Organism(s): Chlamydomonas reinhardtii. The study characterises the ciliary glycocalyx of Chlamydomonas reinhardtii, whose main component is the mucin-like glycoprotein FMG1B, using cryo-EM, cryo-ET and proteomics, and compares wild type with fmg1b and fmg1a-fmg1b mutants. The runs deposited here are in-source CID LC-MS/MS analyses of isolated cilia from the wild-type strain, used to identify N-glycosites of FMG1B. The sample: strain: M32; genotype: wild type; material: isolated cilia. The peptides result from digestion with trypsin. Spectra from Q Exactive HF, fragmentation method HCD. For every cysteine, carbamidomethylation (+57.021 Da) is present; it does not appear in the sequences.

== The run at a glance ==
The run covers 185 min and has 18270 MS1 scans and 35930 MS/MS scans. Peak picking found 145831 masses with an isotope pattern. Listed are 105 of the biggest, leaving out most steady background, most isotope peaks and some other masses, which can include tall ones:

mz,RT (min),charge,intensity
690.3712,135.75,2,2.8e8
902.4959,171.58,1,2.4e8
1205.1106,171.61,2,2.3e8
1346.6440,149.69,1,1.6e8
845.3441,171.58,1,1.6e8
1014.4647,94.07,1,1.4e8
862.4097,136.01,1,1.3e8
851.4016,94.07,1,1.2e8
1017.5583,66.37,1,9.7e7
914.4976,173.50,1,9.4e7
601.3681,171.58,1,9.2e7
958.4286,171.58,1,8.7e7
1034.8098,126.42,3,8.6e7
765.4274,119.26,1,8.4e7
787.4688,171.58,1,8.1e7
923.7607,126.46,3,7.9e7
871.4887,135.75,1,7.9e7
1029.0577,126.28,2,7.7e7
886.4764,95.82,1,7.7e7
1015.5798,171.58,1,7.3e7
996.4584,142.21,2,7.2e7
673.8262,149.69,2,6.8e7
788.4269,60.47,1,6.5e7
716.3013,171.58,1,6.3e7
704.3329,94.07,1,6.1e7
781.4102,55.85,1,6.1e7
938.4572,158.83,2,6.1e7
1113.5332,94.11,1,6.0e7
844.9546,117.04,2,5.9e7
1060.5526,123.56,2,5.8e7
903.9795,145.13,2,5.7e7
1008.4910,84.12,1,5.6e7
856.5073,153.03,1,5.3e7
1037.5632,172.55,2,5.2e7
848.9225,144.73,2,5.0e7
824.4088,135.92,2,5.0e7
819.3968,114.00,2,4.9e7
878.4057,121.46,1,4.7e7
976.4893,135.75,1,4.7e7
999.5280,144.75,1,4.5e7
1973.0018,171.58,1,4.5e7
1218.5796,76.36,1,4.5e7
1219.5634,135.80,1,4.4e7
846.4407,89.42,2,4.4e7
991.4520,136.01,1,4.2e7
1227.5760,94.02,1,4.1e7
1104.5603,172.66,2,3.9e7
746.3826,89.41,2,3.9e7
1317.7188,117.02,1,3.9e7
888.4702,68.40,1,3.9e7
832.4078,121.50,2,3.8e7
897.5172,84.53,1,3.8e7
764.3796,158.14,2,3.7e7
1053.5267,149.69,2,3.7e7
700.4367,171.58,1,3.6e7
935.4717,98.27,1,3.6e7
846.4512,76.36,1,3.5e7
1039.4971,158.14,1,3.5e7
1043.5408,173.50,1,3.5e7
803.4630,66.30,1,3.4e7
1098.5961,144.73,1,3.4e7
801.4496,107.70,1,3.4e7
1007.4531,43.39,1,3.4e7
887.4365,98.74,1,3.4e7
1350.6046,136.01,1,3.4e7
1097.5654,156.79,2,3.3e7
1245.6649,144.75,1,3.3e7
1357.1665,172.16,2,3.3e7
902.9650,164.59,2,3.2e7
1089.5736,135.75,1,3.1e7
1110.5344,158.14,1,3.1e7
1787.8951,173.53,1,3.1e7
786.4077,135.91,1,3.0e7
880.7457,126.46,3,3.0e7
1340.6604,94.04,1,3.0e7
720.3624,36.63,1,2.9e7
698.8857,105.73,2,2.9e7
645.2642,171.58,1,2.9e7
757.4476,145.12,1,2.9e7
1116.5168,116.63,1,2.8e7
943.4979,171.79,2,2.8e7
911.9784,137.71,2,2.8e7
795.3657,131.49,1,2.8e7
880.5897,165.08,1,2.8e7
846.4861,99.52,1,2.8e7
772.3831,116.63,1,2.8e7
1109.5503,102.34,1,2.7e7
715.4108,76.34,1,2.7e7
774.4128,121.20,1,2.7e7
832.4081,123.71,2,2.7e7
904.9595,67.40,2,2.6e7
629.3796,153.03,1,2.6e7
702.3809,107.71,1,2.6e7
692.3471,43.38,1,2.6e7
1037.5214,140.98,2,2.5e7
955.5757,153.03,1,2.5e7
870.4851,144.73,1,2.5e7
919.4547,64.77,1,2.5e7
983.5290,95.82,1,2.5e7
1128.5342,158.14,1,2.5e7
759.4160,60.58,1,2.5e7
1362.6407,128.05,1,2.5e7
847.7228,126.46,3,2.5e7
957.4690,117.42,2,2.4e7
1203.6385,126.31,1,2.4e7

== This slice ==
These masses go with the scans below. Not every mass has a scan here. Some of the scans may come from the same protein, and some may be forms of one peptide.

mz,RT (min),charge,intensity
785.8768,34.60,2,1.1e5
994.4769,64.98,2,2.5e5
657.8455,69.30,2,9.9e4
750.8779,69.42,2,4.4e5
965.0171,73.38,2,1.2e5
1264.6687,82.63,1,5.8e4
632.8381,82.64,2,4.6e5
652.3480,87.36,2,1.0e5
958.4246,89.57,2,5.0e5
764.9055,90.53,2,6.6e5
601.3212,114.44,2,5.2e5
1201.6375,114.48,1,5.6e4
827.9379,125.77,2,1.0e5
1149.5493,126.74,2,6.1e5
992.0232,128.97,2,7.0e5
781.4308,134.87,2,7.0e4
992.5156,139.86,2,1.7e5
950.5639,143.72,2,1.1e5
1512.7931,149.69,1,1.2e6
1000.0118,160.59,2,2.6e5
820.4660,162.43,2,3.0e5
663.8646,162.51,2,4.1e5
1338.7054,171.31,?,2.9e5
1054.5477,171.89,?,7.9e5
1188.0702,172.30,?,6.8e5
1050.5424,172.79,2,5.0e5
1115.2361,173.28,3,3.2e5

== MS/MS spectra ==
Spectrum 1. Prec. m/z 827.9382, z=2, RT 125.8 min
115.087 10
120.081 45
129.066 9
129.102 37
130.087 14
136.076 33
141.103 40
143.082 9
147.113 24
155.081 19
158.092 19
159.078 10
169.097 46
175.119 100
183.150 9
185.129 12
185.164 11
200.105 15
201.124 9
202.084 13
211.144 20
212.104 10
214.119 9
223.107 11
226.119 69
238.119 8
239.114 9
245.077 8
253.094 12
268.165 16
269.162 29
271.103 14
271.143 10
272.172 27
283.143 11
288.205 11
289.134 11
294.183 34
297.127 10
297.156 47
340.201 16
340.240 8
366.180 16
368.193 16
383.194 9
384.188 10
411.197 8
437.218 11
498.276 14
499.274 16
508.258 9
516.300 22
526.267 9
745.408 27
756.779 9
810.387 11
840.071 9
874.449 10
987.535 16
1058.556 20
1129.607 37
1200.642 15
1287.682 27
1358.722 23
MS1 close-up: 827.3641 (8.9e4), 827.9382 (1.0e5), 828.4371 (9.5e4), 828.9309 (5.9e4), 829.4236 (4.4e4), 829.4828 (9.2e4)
Annotated peaks: 175.119 y1+ +R, 516.300 y4+ +PLM, 745.408 y7+ +GAT, 874.449 y8+ +E, 987.535 y9+ +L, 1058.556 y10+ +A, 1129.607 y11+ +A, 1200.642 y12+ +A, 1287.682 y13+ +S, 1358.722 y14+ +A, 169.097 b2+ +PA, 226.119 b3+ +G, 297.156 b4+ +A, 368.193 b5+ +A, 526.267 b7+ +SA, 158.092 y1-NH3+, 289.134 y2-NH3+, 499.274 y4-NH3+, 437.218 b6-H2O+, 508.258 b7-H2O+, 141.103 a2+, 269.162 a4+, 340.201 a5+, 115.087 internal-AA-CO, 129.066 internal-AG, 143.082 internal-AA, 159.078 internal-AS, 183.150 internal-PL-CO, 185.129 internal-AL, 200.105 internal-AGA, 211.144 internal-PL, 214.119 internal-AAA, 271.143 internal-AGAA
Candidates:
- PAGAASAAALEGATPLMR [99%]
Protein: Uncharacterized protein (CHLRE_04g215250v5, A0A2K3DTS5)

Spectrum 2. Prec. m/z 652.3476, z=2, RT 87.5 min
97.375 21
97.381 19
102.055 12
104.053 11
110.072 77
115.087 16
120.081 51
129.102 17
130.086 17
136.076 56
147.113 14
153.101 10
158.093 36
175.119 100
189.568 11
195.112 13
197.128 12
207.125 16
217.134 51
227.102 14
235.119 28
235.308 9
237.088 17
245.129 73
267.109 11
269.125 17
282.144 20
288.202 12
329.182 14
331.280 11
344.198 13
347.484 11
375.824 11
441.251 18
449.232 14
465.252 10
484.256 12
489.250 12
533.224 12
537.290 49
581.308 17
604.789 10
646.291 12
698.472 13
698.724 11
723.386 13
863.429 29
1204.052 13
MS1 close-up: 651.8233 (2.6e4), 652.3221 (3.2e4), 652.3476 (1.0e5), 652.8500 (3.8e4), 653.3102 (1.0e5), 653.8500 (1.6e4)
Annotated peaks: 147.113 y1+ +K, 484.256 y4+ +HEA, 581.308 y5+ +P, 863.429 y8+ +PAN, 195.112 b2+ +PP, 441.251 b4+ +FV, 723.386 b7+ +PAN, 129.102 y1-H2O+, 130.086 y1-NH3+, 329.182 y3-H2O+, 344.198 internal-PFV, 646.291 internal-PANPHE, 102.055 imm E, 110.072 imm H, 120.081 imm F
Candidates:
- PPFVPANPHEAK [75%]
Protein: Uncharacterized protein (CHLRE_02g092800v5, A8I9F3), if the peptide is right

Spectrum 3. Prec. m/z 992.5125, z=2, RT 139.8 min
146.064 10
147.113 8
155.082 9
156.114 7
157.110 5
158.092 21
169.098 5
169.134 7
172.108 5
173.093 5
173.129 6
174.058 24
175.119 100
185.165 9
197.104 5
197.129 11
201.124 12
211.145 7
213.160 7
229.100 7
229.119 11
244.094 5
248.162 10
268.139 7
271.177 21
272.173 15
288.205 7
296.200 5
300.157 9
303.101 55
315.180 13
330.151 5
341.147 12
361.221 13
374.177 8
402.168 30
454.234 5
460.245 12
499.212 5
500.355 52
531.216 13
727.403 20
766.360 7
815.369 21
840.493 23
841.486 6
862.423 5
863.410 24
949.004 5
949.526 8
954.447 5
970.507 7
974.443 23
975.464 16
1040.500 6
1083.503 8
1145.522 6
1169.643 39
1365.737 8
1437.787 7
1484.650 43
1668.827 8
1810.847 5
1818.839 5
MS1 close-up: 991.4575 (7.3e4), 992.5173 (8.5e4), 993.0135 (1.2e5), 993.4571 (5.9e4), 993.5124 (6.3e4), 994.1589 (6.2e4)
Annotated peaks: 175.119 y1+ +R, 288.205 y2+ +L, 500.355 y4+ +LV, 840.493 y8+, 1169.643 y11+ +PMT, 727.403 y14++ +AGR, 174.058 b1+ +[Acetyl]-M, 303.101 b2+ +E, 402.168 b3+ +V, 531.216 b4+ +E, 815.369 b7+ +AGR, 1484.650 b14+, 157.110 y1-H2O+, 158.092 y1-NH3+, 271.177 y2-NH3+, 1365.737 y13-NH3+, 146.064 a1+, 374.177 a3+, 155.082 internal-PG, 185.165 internal-LV-CO, 201.124 internal-EV-CO, 213.160 internal-LV, 229.100 internal-PM, 229.119 internal-EV, 244.094 internal-GAD, 300.157 internal-VEA, 341.147 internal-PGAD
Candidates:
- [Acetyl]-MEVEAGRPMTPGADLVLR [99%]
Protein: Uncharacterized protein (CHLRE_04g215250v5, A0A2K3DTS5)

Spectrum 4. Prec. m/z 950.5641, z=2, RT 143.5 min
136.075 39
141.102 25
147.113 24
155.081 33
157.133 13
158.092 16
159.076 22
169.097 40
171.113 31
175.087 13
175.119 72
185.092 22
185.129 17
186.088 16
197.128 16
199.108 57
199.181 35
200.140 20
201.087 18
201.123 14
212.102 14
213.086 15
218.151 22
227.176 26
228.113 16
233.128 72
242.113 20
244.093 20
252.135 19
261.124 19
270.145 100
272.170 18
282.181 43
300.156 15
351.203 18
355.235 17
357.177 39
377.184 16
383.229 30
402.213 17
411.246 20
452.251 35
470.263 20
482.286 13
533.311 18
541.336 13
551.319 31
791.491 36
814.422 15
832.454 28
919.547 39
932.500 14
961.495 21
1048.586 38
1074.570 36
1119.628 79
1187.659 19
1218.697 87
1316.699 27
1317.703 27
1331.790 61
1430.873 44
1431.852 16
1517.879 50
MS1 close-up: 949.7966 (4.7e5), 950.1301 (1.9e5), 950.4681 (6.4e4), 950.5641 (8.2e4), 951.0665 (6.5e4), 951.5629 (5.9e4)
Annotated peaks: 175.119 y1+ +R, 411.246 y3+ +HV, 482.286 y4+ +A, 791.491 y7+ +PLV, 919.547 y8+ +Q, 1048.586 y9+ +E, 1119.628 y10+ +A, 1218.697 y11+ +V, 1331.790 y12+ +I, 1517.879 y14+ +SV, 199.108 b2+ +TP, 270.145 b3+ +A, 383.229 b4+ +L, 470.263 b5+ +S, 158.092 y1-NH3+, 252.135 b3-H2O+, 452.251 b5-H2O+, 551.319 b6-H2O+, 171.113 a2+, 355.235 a4+, 141.102 internal-PA-CO, 157.133 internal-AL-CO, 169.097 internal-PA, 185.129 internal-AL, 201.087 internal-AE, 201.123 internal-LS, 282.181 internal-PAL, 300.156 internal-VAE
Candidates:
- TPALSVIVAEQPLVAHVR [99%]
Protein: Uncharacterized protein (CHLRE_04g215250v5, A0A2K3DTS5)

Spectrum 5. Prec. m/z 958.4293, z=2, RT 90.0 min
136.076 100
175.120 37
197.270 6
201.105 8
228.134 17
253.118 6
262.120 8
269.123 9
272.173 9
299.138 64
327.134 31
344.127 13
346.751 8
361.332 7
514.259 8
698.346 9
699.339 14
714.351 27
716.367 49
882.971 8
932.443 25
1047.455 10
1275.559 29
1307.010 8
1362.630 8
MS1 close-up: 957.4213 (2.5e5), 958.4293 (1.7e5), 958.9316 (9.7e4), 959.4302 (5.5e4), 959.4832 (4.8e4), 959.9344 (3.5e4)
Annotated peaks: 175.120 y1+ +R, 716.367 y7+, 932.443 y9+ +SE, 1047.455 y10+ +D, 1275.559 y12+ +PM, 327.134 b2+ +YY, 699.339 y7-NH3+, 299.138 a2+, 228.134 internal-LN, 344.127 internal-PMD, 136.076 imm Y
Candidates:
- YYLNSPMDSEPTGNTAR [90%]
Protein: Uncharacterized protein (CHLRE_02g092800v5, A8I9F3)

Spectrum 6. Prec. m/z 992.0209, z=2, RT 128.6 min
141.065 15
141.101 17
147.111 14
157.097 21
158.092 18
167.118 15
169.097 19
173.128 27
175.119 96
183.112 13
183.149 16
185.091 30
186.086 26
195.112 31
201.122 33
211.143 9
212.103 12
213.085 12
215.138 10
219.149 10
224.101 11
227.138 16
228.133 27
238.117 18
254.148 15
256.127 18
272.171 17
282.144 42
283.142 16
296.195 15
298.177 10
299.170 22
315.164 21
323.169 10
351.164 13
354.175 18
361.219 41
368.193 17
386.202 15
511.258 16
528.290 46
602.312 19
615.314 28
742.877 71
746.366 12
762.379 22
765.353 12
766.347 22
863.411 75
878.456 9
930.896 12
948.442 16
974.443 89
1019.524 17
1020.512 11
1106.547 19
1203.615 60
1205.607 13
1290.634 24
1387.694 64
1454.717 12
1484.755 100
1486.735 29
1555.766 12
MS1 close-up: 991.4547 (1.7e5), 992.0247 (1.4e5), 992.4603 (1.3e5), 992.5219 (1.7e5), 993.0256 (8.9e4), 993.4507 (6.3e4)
Annotated peaks: 175.119 y1+ +R, 528.290 y6+, 615.314 y7+ +S, 762.379 y8+ +F, 1019.524 y11+ +GSL, 1106.547 y12+ +S, 1203.615 y13+ +P, 602.312 y13++, 1290.634 y14+ +S, 1387.694 y15+ +P, 1484.755 y16+ +P, 742.877 y16++, 1555.766 y17+ +A, 201.122 b2+ +LS, 158.092 y1-NH3+, 511.258 y6-NH3+, 183.112 b2-H2O+, 296.195 b3-H2O+, 173.128 a2+, 141.101 internal-AP-CO, 157.097 internal-PS-CO, 167.118 internal-PP-CO, 169.097 internal-AP, 185.091 internal-PS, 186.086 internal-NA, 195.112 internal-PP, 212.103 internal-PGG, 228.133 internal-IN, 282.144 internal-PPS, 283.142 internal-NAP, 299.170 internal-INA, 315.164 internal-SIN, 354.175 internal-PGGAA, 386.202 internal-SINA
Candidates:
- LSINAPPSPSGSLFSPGGAAR [99%]
Protein: Flagellar associated protein (CHLRE_05g245701v5, A0A2K3DS96)

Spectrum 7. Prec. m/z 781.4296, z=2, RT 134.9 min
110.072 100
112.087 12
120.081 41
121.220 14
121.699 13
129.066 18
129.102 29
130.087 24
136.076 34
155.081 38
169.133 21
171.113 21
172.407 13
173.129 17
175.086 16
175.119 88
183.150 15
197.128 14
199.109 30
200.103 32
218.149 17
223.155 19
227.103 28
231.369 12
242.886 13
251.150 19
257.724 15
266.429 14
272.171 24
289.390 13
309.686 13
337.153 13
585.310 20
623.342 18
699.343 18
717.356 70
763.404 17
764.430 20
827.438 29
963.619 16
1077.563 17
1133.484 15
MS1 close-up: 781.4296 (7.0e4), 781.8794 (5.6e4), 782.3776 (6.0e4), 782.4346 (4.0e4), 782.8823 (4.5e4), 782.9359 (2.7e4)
Annotated peaks: 175.119 y1+ +R, 585.310 y7+, 827.438 y9+ +LE, 129.066 b2+ +GA, 200.103 b3+ +A, 110.072 imm H, 112.087 imm R-NH3
Candidates:
- GAALTAHILEAGAPGGR [45%]
Protein: Uncharacterized protein (CHLRE_04g215250v5, A0A2K3DTS5), if the peptide is right

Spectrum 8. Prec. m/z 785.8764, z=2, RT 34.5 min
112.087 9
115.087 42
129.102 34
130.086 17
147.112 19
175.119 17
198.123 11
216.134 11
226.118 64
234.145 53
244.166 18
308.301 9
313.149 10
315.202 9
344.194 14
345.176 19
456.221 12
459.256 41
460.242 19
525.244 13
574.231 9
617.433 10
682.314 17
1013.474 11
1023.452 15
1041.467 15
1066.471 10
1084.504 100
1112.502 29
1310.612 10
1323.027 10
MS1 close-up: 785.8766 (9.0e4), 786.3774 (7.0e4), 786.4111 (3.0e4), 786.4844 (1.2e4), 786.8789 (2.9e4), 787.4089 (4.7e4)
Annotated peaks: 147.112 y1+ +K, 234.145 y2+ +S, 459.256 y4+ +PQ, 456.221 b4+, 682.314 b6+ +PE, 1041.467 b11+, 1112.502 b12+ +A, 129.102 y1-H2O+, 130.086 y1-NH3+, 216.134 y2-H2O+, 344.194 y3-H2O+, 345.176 y3-NH3+, 1023.452 b11-H2O+, 1084.504 a12+, 313.149 internal-PQS, 112.087 imm R-NH3
Candidates:
- [Gln->pyro-Glu]-QTSRPEAGSGSAPQSK [90%]
Protein: Uncharacterized protein (CHLRE_02g092800v5, A8I9F3)

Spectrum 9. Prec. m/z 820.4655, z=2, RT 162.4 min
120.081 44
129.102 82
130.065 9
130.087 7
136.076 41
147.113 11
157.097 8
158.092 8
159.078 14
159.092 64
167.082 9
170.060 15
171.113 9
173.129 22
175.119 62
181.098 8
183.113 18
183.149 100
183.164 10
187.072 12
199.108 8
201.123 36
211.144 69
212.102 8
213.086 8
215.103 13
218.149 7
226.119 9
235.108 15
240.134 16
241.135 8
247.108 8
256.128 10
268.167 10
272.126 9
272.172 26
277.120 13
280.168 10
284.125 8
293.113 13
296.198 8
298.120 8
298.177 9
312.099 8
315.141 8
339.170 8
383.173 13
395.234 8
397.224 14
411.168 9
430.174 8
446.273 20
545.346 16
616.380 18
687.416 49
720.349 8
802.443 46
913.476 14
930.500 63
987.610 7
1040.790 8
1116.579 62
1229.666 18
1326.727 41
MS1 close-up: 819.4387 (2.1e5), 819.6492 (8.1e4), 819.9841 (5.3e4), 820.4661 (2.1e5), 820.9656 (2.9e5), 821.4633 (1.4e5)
Annotated peaks: 175.119 y1+ +R, 446.273 y4+ +ATV, 545.346 y5+ +V, 616.380 y6+ +A, 687.416 y7+ +A, 802.443 y8+ +D, 930.500 y9+ +Q, 1116.579 y10+ +W, 1229.666 y11+ +L, 1326.727 y12+ +P, 201.123 b2+ +LS, 158.092 y1-NH3+, 913.476 y9-NH3+, 183.113 b2-H2O+, 296.198 b3-H2O+, 173.129 a2+, 159.078 internal-DA-CO, 171.113 internal-AV, 183.149 internal-LP-CO, 187.072 internal-DA, 211.144 internal-LP, 280.168 internal-SLP-H2O, 298.177 internal-SLP, 397.224 internal-PLW, 430.174 internal-WQD, 159.092 imm W
Candidates:
- LSLPLWQDAAVATVR [99%]
Protein: Uncharacterized protein (CHLRE_04g215250v5, A0A2K3DTS5)

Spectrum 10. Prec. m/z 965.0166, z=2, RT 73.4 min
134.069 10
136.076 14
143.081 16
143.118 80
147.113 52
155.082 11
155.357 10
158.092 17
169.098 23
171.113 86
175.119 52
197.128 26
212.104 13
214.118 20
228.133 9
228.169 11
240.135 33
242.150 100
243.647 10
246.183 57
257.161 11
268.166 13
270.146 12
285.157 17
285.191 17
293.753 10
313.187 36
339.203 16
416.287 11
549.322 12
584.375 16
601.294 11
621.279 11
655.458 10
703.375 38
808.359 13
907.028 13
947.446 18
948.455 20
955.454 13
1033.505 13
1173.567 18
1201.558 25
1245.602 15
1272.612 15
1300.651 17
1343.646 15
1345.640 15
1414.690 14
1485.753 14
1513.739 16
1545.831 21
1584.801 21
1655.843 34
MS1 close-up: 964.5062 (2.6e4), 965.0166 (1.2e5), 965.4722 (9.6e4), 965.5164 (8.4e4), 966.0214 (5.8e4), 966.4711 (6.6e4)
Annotated peaks: 147.113 y1+ +K, 246.183 y2+ +V, 416.287 y4+ +AV, 584.375 y6+ +PA, 171.113 b2+ +AV, 242.150 b3+ +A, 313.187 b4+ +A, 1033.505 b11+, 1345.640 b15+, 1513.739 b17+ +PA, 228.169 y2-H2O+, 143.118 a2+, 285.191 a4+, 1485.753 a17+, 143.081 internal-AA, 155.082 internal-PG, 169.098 internal-AP, 214.118 internal-AAA, 240.135 internal-APA, 339.203 internal-PAAV, 136.076 imm Y
Candidates:
- AVAAAGDYTGRPGSAPAAVVK [99%]
Protein: Flagellar associated protein (CHLRE_05g245701v5, A0A2K3DS96)

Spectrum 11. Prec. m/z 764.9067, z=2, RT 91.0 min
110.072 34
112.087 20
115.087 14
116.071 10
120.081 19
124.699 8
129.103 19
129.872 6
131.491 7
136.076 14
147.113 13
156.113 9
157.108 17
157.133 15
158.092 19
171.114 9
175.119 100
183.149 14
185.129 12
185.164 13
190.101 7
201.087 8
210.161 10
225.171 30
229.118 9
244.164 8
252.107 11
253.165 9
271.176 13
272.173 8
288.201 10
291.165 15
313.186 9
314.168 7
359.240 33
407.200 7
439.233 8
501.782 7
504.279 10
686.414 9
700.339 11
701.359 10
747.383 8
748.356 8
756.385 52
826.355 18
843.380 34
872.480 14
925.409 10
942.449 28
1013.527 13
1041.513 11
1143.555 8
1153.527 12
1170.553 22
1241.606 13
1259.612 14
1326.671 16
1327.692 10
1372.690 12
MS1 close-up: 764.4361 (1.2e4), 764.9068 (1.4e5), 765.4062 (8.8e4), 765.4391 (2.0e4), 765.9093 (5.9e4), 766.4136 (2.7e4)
Annotated peaks: 175.119 y1+ +R, 288.201 y2+ +L, 359.240 y3+ +A, 686.414 y6+ +VVE, 872.480 y8+ +GE, 1259.612 y11+ +EEE, 1372.690 y12+ +L, 843.380 b7+, 942.449 b8+ +V, 1041.513 b9+ +V, 1170.553 b10+ +E, 1241.606 b11+ +A, 157.108 y1-H2O+, 158.092 y1-NH3+, 271.176 y2-NH3+, 253.165 b2-NH3+, 826.355 b7-NH3+, 925.409 b8-NH3+, 1153.527 b10-NH3+, 1013.527 a9+, 756.385 precursor-NH3++, 157.133 internal-AL-CO, 185.129 internal-AL, 201.087 internal-EA, 229.118 internal-EV, 314.168 internal-EAL, 112.087 imm R-NH3
Candidates:
- RLEEEGEVVEALR [99%]
Protein: Flagellar associated protein (CHLRE_05g245701v5, A0A2K3DS96)

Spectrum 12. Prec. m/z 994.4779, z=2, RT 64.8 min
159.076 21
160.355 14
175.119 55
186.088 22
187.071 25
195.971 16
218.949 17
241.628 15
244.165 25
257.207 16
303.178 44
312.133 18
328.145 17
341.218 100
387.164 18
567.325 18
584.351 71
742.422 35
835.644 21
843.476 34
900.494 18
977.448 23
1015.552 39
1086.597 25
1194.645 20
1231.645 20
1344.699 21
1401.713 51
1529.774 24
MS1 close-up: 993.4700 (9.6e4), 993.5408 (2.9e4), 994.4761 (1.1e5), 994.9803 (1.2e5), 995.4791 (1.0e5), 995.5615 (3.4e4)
Annotated peaks: 175.119 y1+ +R, 303.178 y3+ +GA, 584.351 y6+ +PAL, 742.422 y8+ +SA, 843.476 y9+ +T, 1015.552 y11+ +AT, 1086.597 y12+ +A, 1344.699 y16+, 1401.713 y17+ +G, 1529.774 y19+ +GA, 187.071 b2+ +DA, 567.325 y6-NH3+, 159.076 a2+, 186.088 internal-AGG
Candidates:
- DAAGGSGAGGGGSAATTSAPALGAR [90%]
Protein: Flagellar associated protein (CHLRE_05g245701v5, A0A2K3DS96)

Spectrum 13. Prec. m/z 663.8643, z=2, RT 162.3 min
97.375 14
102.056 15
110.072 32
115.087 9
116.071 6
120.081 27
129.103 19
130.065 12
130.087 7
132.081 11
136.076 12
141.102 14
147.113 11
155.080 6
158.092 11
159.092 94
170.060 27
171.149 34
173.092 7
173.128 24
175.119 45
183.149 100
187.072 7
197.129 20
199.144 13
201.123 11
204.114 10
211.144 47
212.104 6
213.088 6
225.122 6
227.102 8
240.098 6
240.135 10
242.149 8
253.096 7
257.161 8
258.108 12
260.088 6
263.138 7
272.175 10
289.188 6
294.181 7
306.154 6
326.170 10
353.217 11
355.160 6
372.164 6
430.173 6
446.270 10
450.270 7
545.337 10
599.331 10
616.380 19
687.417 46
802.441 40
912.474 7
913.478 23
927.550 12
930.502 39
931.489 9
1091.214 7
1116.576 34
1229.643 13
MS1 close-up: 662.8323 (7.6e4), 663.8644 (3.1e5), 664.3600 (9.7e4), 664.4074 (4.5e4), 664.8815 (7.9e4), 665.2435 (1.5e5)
Against scan 9, the neutral mass is about 313.20 Da lighter. Shared peaks include scan 9's y4+, y5+, y6+, y7+, y8+, y9+, y10+ and y11+.
Annotated peaks: 175.119 y1+ +R, 446.270 y4+ +ATV, 545.337 y5+ +V, 616.380 y6+ +A, 687.417 y7+ +A, 802.441 y8+ +D, 930.502 y9+ +Q, 1116.576 y10+ +W, 1229.643 y11+ +L, 211.144 b2+ +PL, 158.092 y1-NH3+, 257.161 y2-NH3+, 912.474 y9-H2O+, 913.478 y9-NH3+, 183.149 a2+, 155.080 internal-AT-H2O, 173.092 internal-AT, 173.128 internal-TV-CO, 187.072 internal-DA, 201.123 internal-TV, 242.149 internal-AAV, 258.108 internal-DAA, 430.173 internal-WQD, 159.092 imm W
Candidates:
- PLWQDAAVATVR [99%]
Protein: Uncharacterized protein (CHLRE_04g215250v5, A0A2K3DTS5)

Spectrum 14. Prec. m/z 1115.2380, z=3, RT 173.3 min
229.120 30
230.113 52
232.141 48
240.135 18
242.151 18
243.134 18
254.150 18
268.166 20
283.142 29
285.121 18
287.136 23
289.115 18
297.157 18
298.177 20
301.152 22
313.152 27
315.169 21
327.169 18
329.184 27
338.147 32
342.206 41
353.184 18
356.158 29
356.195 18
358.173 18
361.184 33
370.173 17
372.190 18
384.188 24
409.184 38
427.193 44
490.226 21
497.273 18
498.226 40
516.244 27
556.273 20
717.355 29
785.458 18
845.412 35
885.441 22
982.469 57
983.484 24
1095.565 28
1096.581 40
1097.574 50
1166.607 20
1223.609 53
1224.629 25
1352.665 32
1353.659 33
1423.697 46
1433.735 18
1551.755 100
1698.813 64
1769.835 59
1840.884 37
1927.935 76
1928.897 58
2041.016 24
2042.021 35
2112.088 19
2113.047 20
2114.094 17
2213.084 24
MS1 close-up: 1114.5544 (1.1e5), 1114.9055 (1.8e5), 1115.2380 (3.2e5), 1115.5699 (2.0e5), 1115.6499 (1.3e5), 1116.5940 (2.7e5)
Annotated peaks: 232.141 y2+ +GR, 361.184 y3+ +E, 490.226 y4+ +E, 717.355 y6+ +QV, 845.412 y7+ +Q, 982.469 y8+ +H, 1095.565 y9+ +L, 1166.607 y10+ +A, 1223.609 y11+ +G, 1352.665 y12+ +E, 1423.697 y13+ +A, 1551.755 y15+ +GA, 1698.813 y16+ +F, 1769.835 y17+ +A, 885.441 y17++, 1840.884 y18+ +A, 1927.935 y19+ +S, 2041.016 y20+ +L, 2112.088 y21+ +A, 2213.084 y22+ +T, 287.136 b4+, 516.244 b7+ +SAA, 356.158 b5-H2O+, 427.193 b6-H2O+, 498.226 b7-H2O+, 229.120 internal-VE, 230.113 internal-SAA, 242.151 internal-AAV, 283.142 internal-VSN-H2O, 289.115 internal-SNS, 297.157 internal-NSL-H2O, 301.152 internal-VSN, 315.169 internal-NSL, 329.184 internal-SAAV, 356.195 internal-QQV, 372.190 internal-AVSN, 1353.659 y12+ isotope, 2042.021 y20+ isotope
Candidates:
- GSAASAAVSNSLLTALSAAFGAAEGALHQQVEEGR with an M+2 precursor [90%]
- GSAASAAVSN[Deamidated]SLLTALSAAFGAAEGALHQQVEEGR with an M+1 precursor [5%]
Protein: Uncharacterized protein (CHLRE_04g215250v5, A0A2K3DTS5)

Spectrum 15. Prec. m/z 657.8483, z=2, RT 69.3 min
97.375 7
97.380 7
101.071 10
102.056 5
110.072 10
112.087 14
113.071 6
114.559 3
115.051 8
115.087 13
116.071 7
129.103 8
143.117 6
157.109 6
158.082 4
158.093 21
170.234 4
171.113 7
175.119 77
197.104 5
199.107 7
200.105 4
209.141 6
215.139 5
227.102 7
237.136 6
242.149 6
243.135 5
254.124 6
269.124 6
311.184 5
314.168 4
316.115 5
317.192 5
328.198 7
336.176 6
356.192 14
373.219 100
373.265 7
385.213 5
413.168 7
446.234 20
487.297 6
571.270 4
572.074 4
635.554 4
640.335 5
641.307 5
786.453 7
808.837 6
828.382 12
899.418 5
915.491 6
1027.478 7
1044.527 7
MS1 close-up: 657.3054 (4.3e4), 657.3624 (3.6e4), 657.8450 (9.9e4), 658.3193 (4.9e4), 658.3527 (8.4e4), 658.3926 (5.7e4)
Annotated peaks: 175.119 y1+ +R, 487.297 y4+ +AQL, 786.453 y7+ +GLE, 915.491 y8+ +E, 1044.527 y9+ +E, 115.051 b2+ +GG, 828.382 b8+, 899.418 b9+ +A, 1027.478 b10+ +Q, 157.109 y1-H2O+, 158.093 y1-NH3+, 385.213 y7-NH3++, 254.124 b3-NH3+, 314.168 internal-LEA, 316.115 internal-EEG, 101.071 imm Q, 102.056 imm E, 112.087 imm R-NH3
Candidates:
- GGREEGLEAQLR [99%]
Protein: Flagellar associated protein (CHLRE_05g245701v5, A0A2K3DS96)

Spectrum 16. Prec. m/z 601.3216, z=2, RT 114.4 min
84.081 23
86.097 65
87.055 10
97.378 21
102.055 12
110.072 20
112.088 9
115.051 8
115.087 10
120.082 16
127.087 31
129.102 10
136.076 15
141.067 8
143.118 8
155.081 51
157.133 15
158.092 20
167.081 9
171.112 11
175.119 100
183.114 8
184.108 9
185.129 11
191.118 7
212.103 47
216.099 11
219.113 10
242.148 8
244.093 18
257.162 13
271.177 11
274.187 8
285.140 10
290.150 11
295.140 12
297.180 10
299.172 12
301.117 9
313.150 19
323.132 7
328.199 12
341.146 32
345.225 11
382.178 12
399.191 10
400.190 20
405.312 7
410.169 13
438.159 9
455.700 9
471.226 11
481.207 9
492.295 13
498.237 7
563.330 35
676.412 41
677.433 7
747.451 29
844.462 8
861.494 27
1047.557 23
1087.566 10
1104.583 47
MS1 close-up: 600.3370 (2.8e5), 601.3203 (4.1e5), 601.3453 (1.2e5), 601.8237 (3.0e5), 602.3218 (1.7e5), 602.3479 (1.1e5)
Annotated peaks: 175.119 y1+ +R, 274.187 y2+ +V, 345.225 y3+ +A, 492.295 y4+ +F, 563.330 y5+ +A, 676.412 y6+ +L, 747.451 y7+ +A, 861.494 y8+ +N, 1047.557 y10+ +GE, 1104.583 y11+ +G, 155.081 b2+ +PG, 212.103 b3+ +G, 341.146 b4+ +E, 158.092 y1-NH3+, 257.162 y2-NH3+, 328.199 y3-NH3+, 844.462 y8-NH3+, 323.132 b4-H2O+, 438.159 b5-NH3+, 127.087 a2+, 184.108 a3+, 313.150 a4+, 115.051 internal-GG, 143.118 internal-AV-CO, 157.133 internal-AL-CO, 171.112 internal-AV, 185.129 internal-AL, 191.118 internal-AF-CO, 216.099 internal-EN-CO, 219.113 internal-AF, 244.093 internal-EN, 290.150 internal-AFA, 299.172 internal-NAL, 86.097 imm L/I, 87.055 imm N, 102.055 imm E, 112.088 imm R-NH3, 120.082 imm F
Candidates:
- PGGENALAFAVR [99%]
Protein: Uncharacterized protein (CHLRE_04g215250v5, A0A2K3DTS5)

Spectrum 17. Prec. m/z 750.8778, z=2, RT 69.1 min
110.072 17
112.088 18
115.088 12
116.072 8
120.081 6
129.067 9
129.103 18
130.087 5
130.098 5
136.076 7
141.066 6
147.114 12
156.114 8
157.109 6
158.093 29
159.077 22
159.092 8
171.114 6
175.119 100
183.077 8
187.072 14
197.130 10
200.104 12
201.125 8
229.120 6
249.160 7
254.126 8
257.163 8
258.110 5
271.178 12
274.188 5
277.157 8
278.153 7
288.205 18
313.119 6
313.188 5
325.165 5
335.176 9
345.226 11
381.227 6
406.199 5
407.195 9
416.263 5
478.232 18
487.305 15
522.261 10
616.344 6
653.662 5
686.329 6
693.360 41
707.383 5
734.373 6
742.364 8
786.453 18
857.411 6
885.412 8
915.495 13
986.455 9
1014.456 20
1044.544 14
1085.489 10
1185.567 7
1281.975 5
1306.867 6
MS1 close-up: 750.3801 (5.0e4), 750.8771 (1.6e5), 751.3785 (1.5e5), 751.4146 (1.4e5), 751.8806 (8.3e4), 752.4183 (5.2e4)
Against scan 15, the neutral mass is about 186.06 Da heavier. The peaks in common include scan 15's y1+, y4+, y7+, y8+ and y9+. Shifted by that mass: that scan's b8+ to 1014.456 (b10+ here), b9+ to 1085.489 (b11+ here).
Annotated peaks: 175.119 y1+ +R, 288.205 y2+ +L, 416.263 y3+ +Q, 487.305 y4+ +A, 616.344 y5+ +E, 786.453 y7+ +GL, 915.495 y8+ +E, 1044.544 y9+ +E, 693.360 y13++, 187.072 b2+ +DA, 885.412 b9+, 1014.456 b10+ +E, 1085.489 b11+ +A, 157.109 y1-H2O+, 158.093 y1-NH3+, 271.178 y2-NH3+, 159.077 a2+, 857.411 a9+, 986.455 a10+, 742.364 precursor-NH3++, 129.067 internal-AG, 171.114 internal-GL, 200.104 internal-AQ, 313.188 internal-AQL, 112.088 imm R-NH3
Candidates:
- DAGGREEGLEAQLR [99%]
Protein: Flagellar associated protein (CHLRE_05g245701v5, A0A2K3DS96)

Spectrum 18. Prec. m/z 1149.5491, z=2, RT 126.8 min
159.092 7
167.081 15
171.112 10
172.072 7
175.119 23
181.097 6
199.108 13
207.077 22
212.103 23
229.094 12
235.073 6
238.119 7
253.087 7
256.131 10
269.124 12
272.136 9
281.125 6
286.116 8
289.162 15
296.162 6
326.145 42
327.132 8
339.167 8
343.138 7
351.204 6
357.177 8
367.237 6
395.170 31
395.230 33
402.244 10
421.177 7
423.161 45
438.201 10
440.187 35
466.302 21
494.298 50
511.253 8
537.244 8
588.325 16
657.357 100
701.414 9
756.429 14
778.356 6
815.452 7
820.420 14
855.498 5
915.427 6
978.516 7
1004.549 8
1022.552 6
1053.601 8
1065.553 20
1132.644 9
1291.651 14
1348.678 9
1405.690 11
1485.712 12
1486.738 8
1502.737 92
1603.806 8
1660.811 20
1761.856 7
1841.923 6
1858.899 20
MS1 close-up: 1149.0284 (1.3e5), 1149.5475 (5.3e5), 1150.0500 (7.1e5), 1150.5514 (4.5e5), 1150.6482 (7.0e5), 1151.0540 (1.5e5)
Annotated peaks: 175.119 y1+ +R, 289.162 y2+ +N, 402.244 y3+ +L, 588.325 y4+ +W, 701.414 y5+ +L, 815.452 y6+ +N, 978.516 y7+ +Y, 1065.553 y8+ +S, 1291.651 y10+ +PE, 1348.678 y11+ +G, 1405.690 y12+ +G, 1502.737 y13+ +P, 1603.806 y14+ +T, 1660.811 y15+ +G, 1761.856 y16+ +T, 1858.899 y17+ +P, 212.103 b3+ +PGG, 269.124 b4+ +G, 326.145 b5+ +G, 440.187 b6+ +N, 537.244 b7+ +P, 272.136 y2-NH3+, 1485.712 y13-NH3+, 423.161 b6-NH3+, 778.356 b10-H2O+, 171.112 internal-PT-CO, 172.072 internal-GN, 181.097 internal-PT-H2O, 199.108 internal-PT, 229.094 internal-GGN, 238.119 internal-PTG-H2O, 256.131 internal-PTG, 286.116 internal-GGGN, 357.177 internal-PTGT, 438.201 internal-PGGPE, 511.253 internal-PTGTPG, 159.092 imm W
Candidates:
- PGGGGNPTGTPGGPESYNLWLNR [99%]
Protein: Flagellar associated protein (CHLRE_05g245701v5, A0A2K3DS96)

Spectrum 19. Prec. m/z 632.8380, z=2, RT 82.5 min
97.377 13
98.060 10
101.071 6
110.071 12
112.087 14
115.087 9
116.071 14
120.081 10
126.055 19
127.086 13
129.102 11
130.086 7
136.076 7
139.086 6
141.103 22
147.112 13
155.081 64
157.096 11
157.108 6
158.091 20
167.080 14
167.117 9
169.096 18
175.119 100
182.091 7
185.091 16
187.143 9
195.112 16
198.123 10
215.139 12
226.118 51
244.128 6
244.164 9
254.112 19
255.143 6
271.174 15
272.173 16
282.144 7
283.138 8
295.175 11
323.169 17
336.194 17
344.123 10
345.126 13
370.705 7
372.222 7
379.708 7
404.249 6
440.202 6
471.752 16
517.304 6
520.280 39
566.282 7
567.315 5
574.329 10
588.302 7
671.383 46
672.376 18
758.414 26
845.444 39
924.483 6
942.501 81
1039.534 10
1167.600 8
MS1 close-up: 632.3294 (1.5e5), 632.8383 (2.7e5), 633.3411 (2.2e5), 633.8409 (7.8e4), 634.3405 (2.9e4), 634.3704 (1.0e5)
Annotated peaks: 175.119 y1+ +R, 517.304 y5+, 574.329 y6+ +G, 671.383 y7+ +P, 336.194 y7++, 758.414 y8+ +S, 379.708 y8++, 845.444 y9+ +S, 942.501 y10+ +P, 471.752 y10++, 1039.534 y11+ +P, 520.280 y11++, 1167.600 y13+ +GA, 155.081 b2+ +PG, 226.118 b3+ +A, 323.169 b4+ +P, 157.108 y1-H2O+, 158.091 y1-NH3+, 372.222 y3-NH3+, 370.705 y8-H2O++, 924.483 y10-H2O+, 127.086 a2+, 198.123 a3+, 295.175 a4+, 141.103 internal-AP-CO, 157.096 internal-PS-CO, 167.080 internal-PS-H2O, 167.117 internal-PP-CO, 169.096 internal-AP, 185.091 internal-PS, 187.143 internal-LT-CO, 195.112 internal-PP, 215.139 internal-LT, 282.144 internal-PPS, 283.138 internal-PGGA, 112.087 imm R-NH3
Candidates:
- PGAPPSSPGGALTR [99%]
Protein: Flagellar associated protein (CHLRE_05g245701v5, A0A2K3DS96)

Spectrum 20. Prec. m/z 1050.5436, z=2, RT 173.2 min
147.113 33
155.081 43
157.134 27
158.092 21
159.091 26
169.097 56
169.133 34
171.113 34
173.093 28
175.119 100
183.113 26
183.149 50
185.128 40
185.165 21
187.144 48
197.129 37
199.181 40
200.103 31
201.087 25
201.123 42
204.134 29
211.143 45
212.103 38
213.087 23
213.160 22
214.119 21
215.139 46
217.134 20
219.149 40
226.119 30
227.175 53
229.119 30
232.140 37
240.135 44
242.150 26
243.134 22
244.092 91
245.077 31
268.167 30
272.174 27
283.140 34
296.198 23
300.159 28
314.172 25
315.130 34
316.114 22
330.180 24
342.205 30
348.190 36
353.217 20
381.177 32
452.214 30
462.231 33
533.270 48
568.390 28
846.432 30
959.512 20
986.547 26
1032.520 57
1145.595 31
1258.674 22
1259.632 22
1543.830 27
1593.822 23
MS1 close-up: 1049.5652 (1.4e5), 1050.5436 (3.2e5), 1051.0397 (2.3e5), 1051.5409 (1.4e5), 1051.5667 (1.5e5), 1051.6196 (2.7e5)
Annotated peaks: 147.113 y1+ +K, 204.134 y2+ +G, 348.190 y4+ +GS, 462.231 y6+ +GG, 533.270 y7+ +A, 846.432 y10+ +ALE, 959.512 y11+ +L, 1145.595 y12+ +W, 1258.674 y13+ +L, 244.092 b2+ +DQ, 315.130 b3+ +A, 330.180 y4-H2O+, 314.172 internal-AEL, 159.091 imm W
Candidates:
- DQAELDAVLWLALEAGGGSGK [99%]
Protein: Uncharacterized protein (CHLRE_04g215250v5, A0A2K3DTS5)

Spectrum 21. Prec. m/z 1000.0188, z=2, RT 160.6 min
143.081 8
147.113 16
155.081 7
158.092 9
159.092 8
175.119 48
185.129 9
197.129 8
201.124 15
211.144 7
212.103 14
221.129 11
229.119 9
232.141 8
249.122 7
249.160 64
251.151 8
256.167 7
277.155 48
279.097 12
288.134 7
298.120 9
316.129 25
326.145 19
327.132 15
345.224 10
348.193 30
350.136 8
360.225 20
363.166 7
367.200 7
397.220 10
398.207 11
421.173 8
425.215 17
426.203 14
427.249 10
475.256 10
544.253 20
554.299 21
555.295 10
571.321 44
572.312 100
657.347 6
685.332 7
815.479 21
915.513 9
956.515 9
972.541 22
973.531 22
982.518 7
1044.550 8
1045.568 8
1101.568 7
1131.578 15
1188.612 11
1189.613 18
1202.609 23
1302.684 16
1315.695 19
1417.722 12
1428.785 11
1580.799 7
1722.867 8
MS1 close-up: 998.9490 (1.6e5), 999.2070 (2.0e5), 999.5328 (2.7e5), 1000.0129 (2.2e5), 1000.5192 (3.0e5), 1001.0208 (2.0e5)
Annotated peaks: 175.119 y1+ +R, 232.141 y2+ +G, 345.224 y3+ +L, 915.513 y8+, 972.541 y9+ +G, 1101.568 y10+ +E, 1188.612 y11+ +S, 277.155 b2+ +YI, 348.193 b3+ +A, 158.092 y1-NH3+, 249.160 a2+, 256.167 internal-IAA, 350.136 internal-AYD, 421.173 internal-AAYD, 1189.613 y11+ isotope
Candidates:
- YIAAYDLSEGPLCTVLGR with an M+1 precursor [99%]
Protein: Flagellar associated protein (CHLRE_05g245701v5, A0A2K3DS96)

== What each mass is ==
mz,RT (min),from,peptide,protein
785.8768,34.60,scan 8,[Gln->pyro-Glu]-QTSRPEAGSGSAPQSK,Uncharacterized protein (A8I9F3)
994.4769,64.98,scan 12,DAAGGSGAGGGGSAATTSAPALGAR,Flagellar associated protein (A0A2K3DS96)
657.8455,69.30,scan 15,GGREEGLEAQLR,Flagellar associated protein (A0A2K3DS96)
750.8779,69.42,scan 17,DAGGREEGLEAQLR,Flagellar associated protein (A0A2K3DS96)
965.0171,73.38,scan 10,AVAAAGDYTGRPGSAPAAVVK,Flagellar associated protein (A0A2K3DS96)
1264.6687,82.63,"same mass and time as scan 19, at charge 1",PGAPPSSPGGALTR,Flagellar associated protein (A0A2K3DS96)
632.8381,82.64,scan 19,PGAPPSSPGGALTR,Flagellar associated protein (A0A2K3DS96)
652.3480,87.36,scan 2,PPFVPANPHEAK (uncertain),"Uncharacterized protein (A8I9F3), if the peptide is right"
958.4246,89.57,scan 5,YYLNSPMDSEPTGNTAR,Uncharacterized protein (A8I9F3)
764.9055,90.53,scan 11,RLEEEGEVVEALR,Flagellar associated protein (A0A2K3DS96)
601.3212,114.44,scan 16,PGGENALAFAVR,Uncharacterized protein (A0A2K3DTS5)
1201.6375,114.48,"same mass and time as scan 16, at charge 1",PGGENALAFAVR,Uncharacterized protein (A0A2K3DTS5)
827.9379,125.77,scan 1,PAGAASAAALEGATPLMR,Uncharacterized protein (A0A2K3DTS5)
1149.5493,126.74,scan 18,PGGGGNPTGTPGGPESYNLWLNR,Flagellar associated protein (A0A2K3DS96)
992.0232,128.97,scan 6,LSINAPPSPSGSLFSPGGAAR,Flagellar associated protein (A0A2K3DS96)
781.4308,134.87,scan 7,GAALTAHILEAGAPGGR (only a guess),"Uncharacterized protein (A0A2K3DTS5), if the peptide is right"
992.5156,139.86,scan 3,[Acetyl]-MEVEAGRPMTPGADLVLR,Uncharacterized protein (A0A2K3DTS5)
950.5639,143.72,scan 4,TPALSVIVAEQPLVAHVR,Uncharacterized protein (A0A2K3DTS5)
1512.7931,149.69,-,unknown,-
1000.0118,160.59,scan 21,YIAAYDLSEGPLCTVLGR with an M+1 precursor,Flagellar associated protein (A0A2K3DS96)
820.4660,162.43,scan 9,LSLPLWQDAAVATVR,Uncharacterized protein (A0A2K3DTS5)
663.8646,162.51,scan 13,PLWQDAAVATVR,Uncharacterized protein (A0A2K3DTS5)
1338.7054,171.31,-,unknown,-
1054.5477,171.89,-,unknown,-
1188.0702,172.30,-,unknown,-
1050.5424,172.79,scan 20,DQAELDAVLWLALEAGGGSGK,Uncharacterized protein (A0A2K3DTS5)
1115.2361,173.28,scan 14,GSAASAAVSNSLLTALSAAFGAAEGALHQQVEEGR with an M+2 precursor,Uncharacterized protein (A0A2K3DTS5)

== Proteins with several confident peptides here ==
- Scans 1, 3, 4, 9, 13, 14, 16 and 20: 8 peptides of Uncharacterized protein (CHLRE_04g215250v5, A0A2K3DTS5). These scans cover residues 1-18, 160-177, 703-723, 789-806, 1123-1137, 1214-1225 and 2130-2164 of its 2462 residues. Scan 7 may belong here too.
- Scans 5 and 8: 2 peptides of Uncharacterized protein (CHLRE_02g092800v5, A8I9F3). These scans cover residues 150-182 of its 185 residues. Scan 2 may belong here too.
- Scans 6, 10, 11, 12, 15, 17, 18, 19 and 21: 9 peptides of Flagellar associated protein (CHLRE_05g245701v5, A0A2K3DS96). These scans cover residues 142-159, 490-510, 525-538, 551-571, 600-622, 739-752, 771-783 and 1075-1099 of its 1326 residues.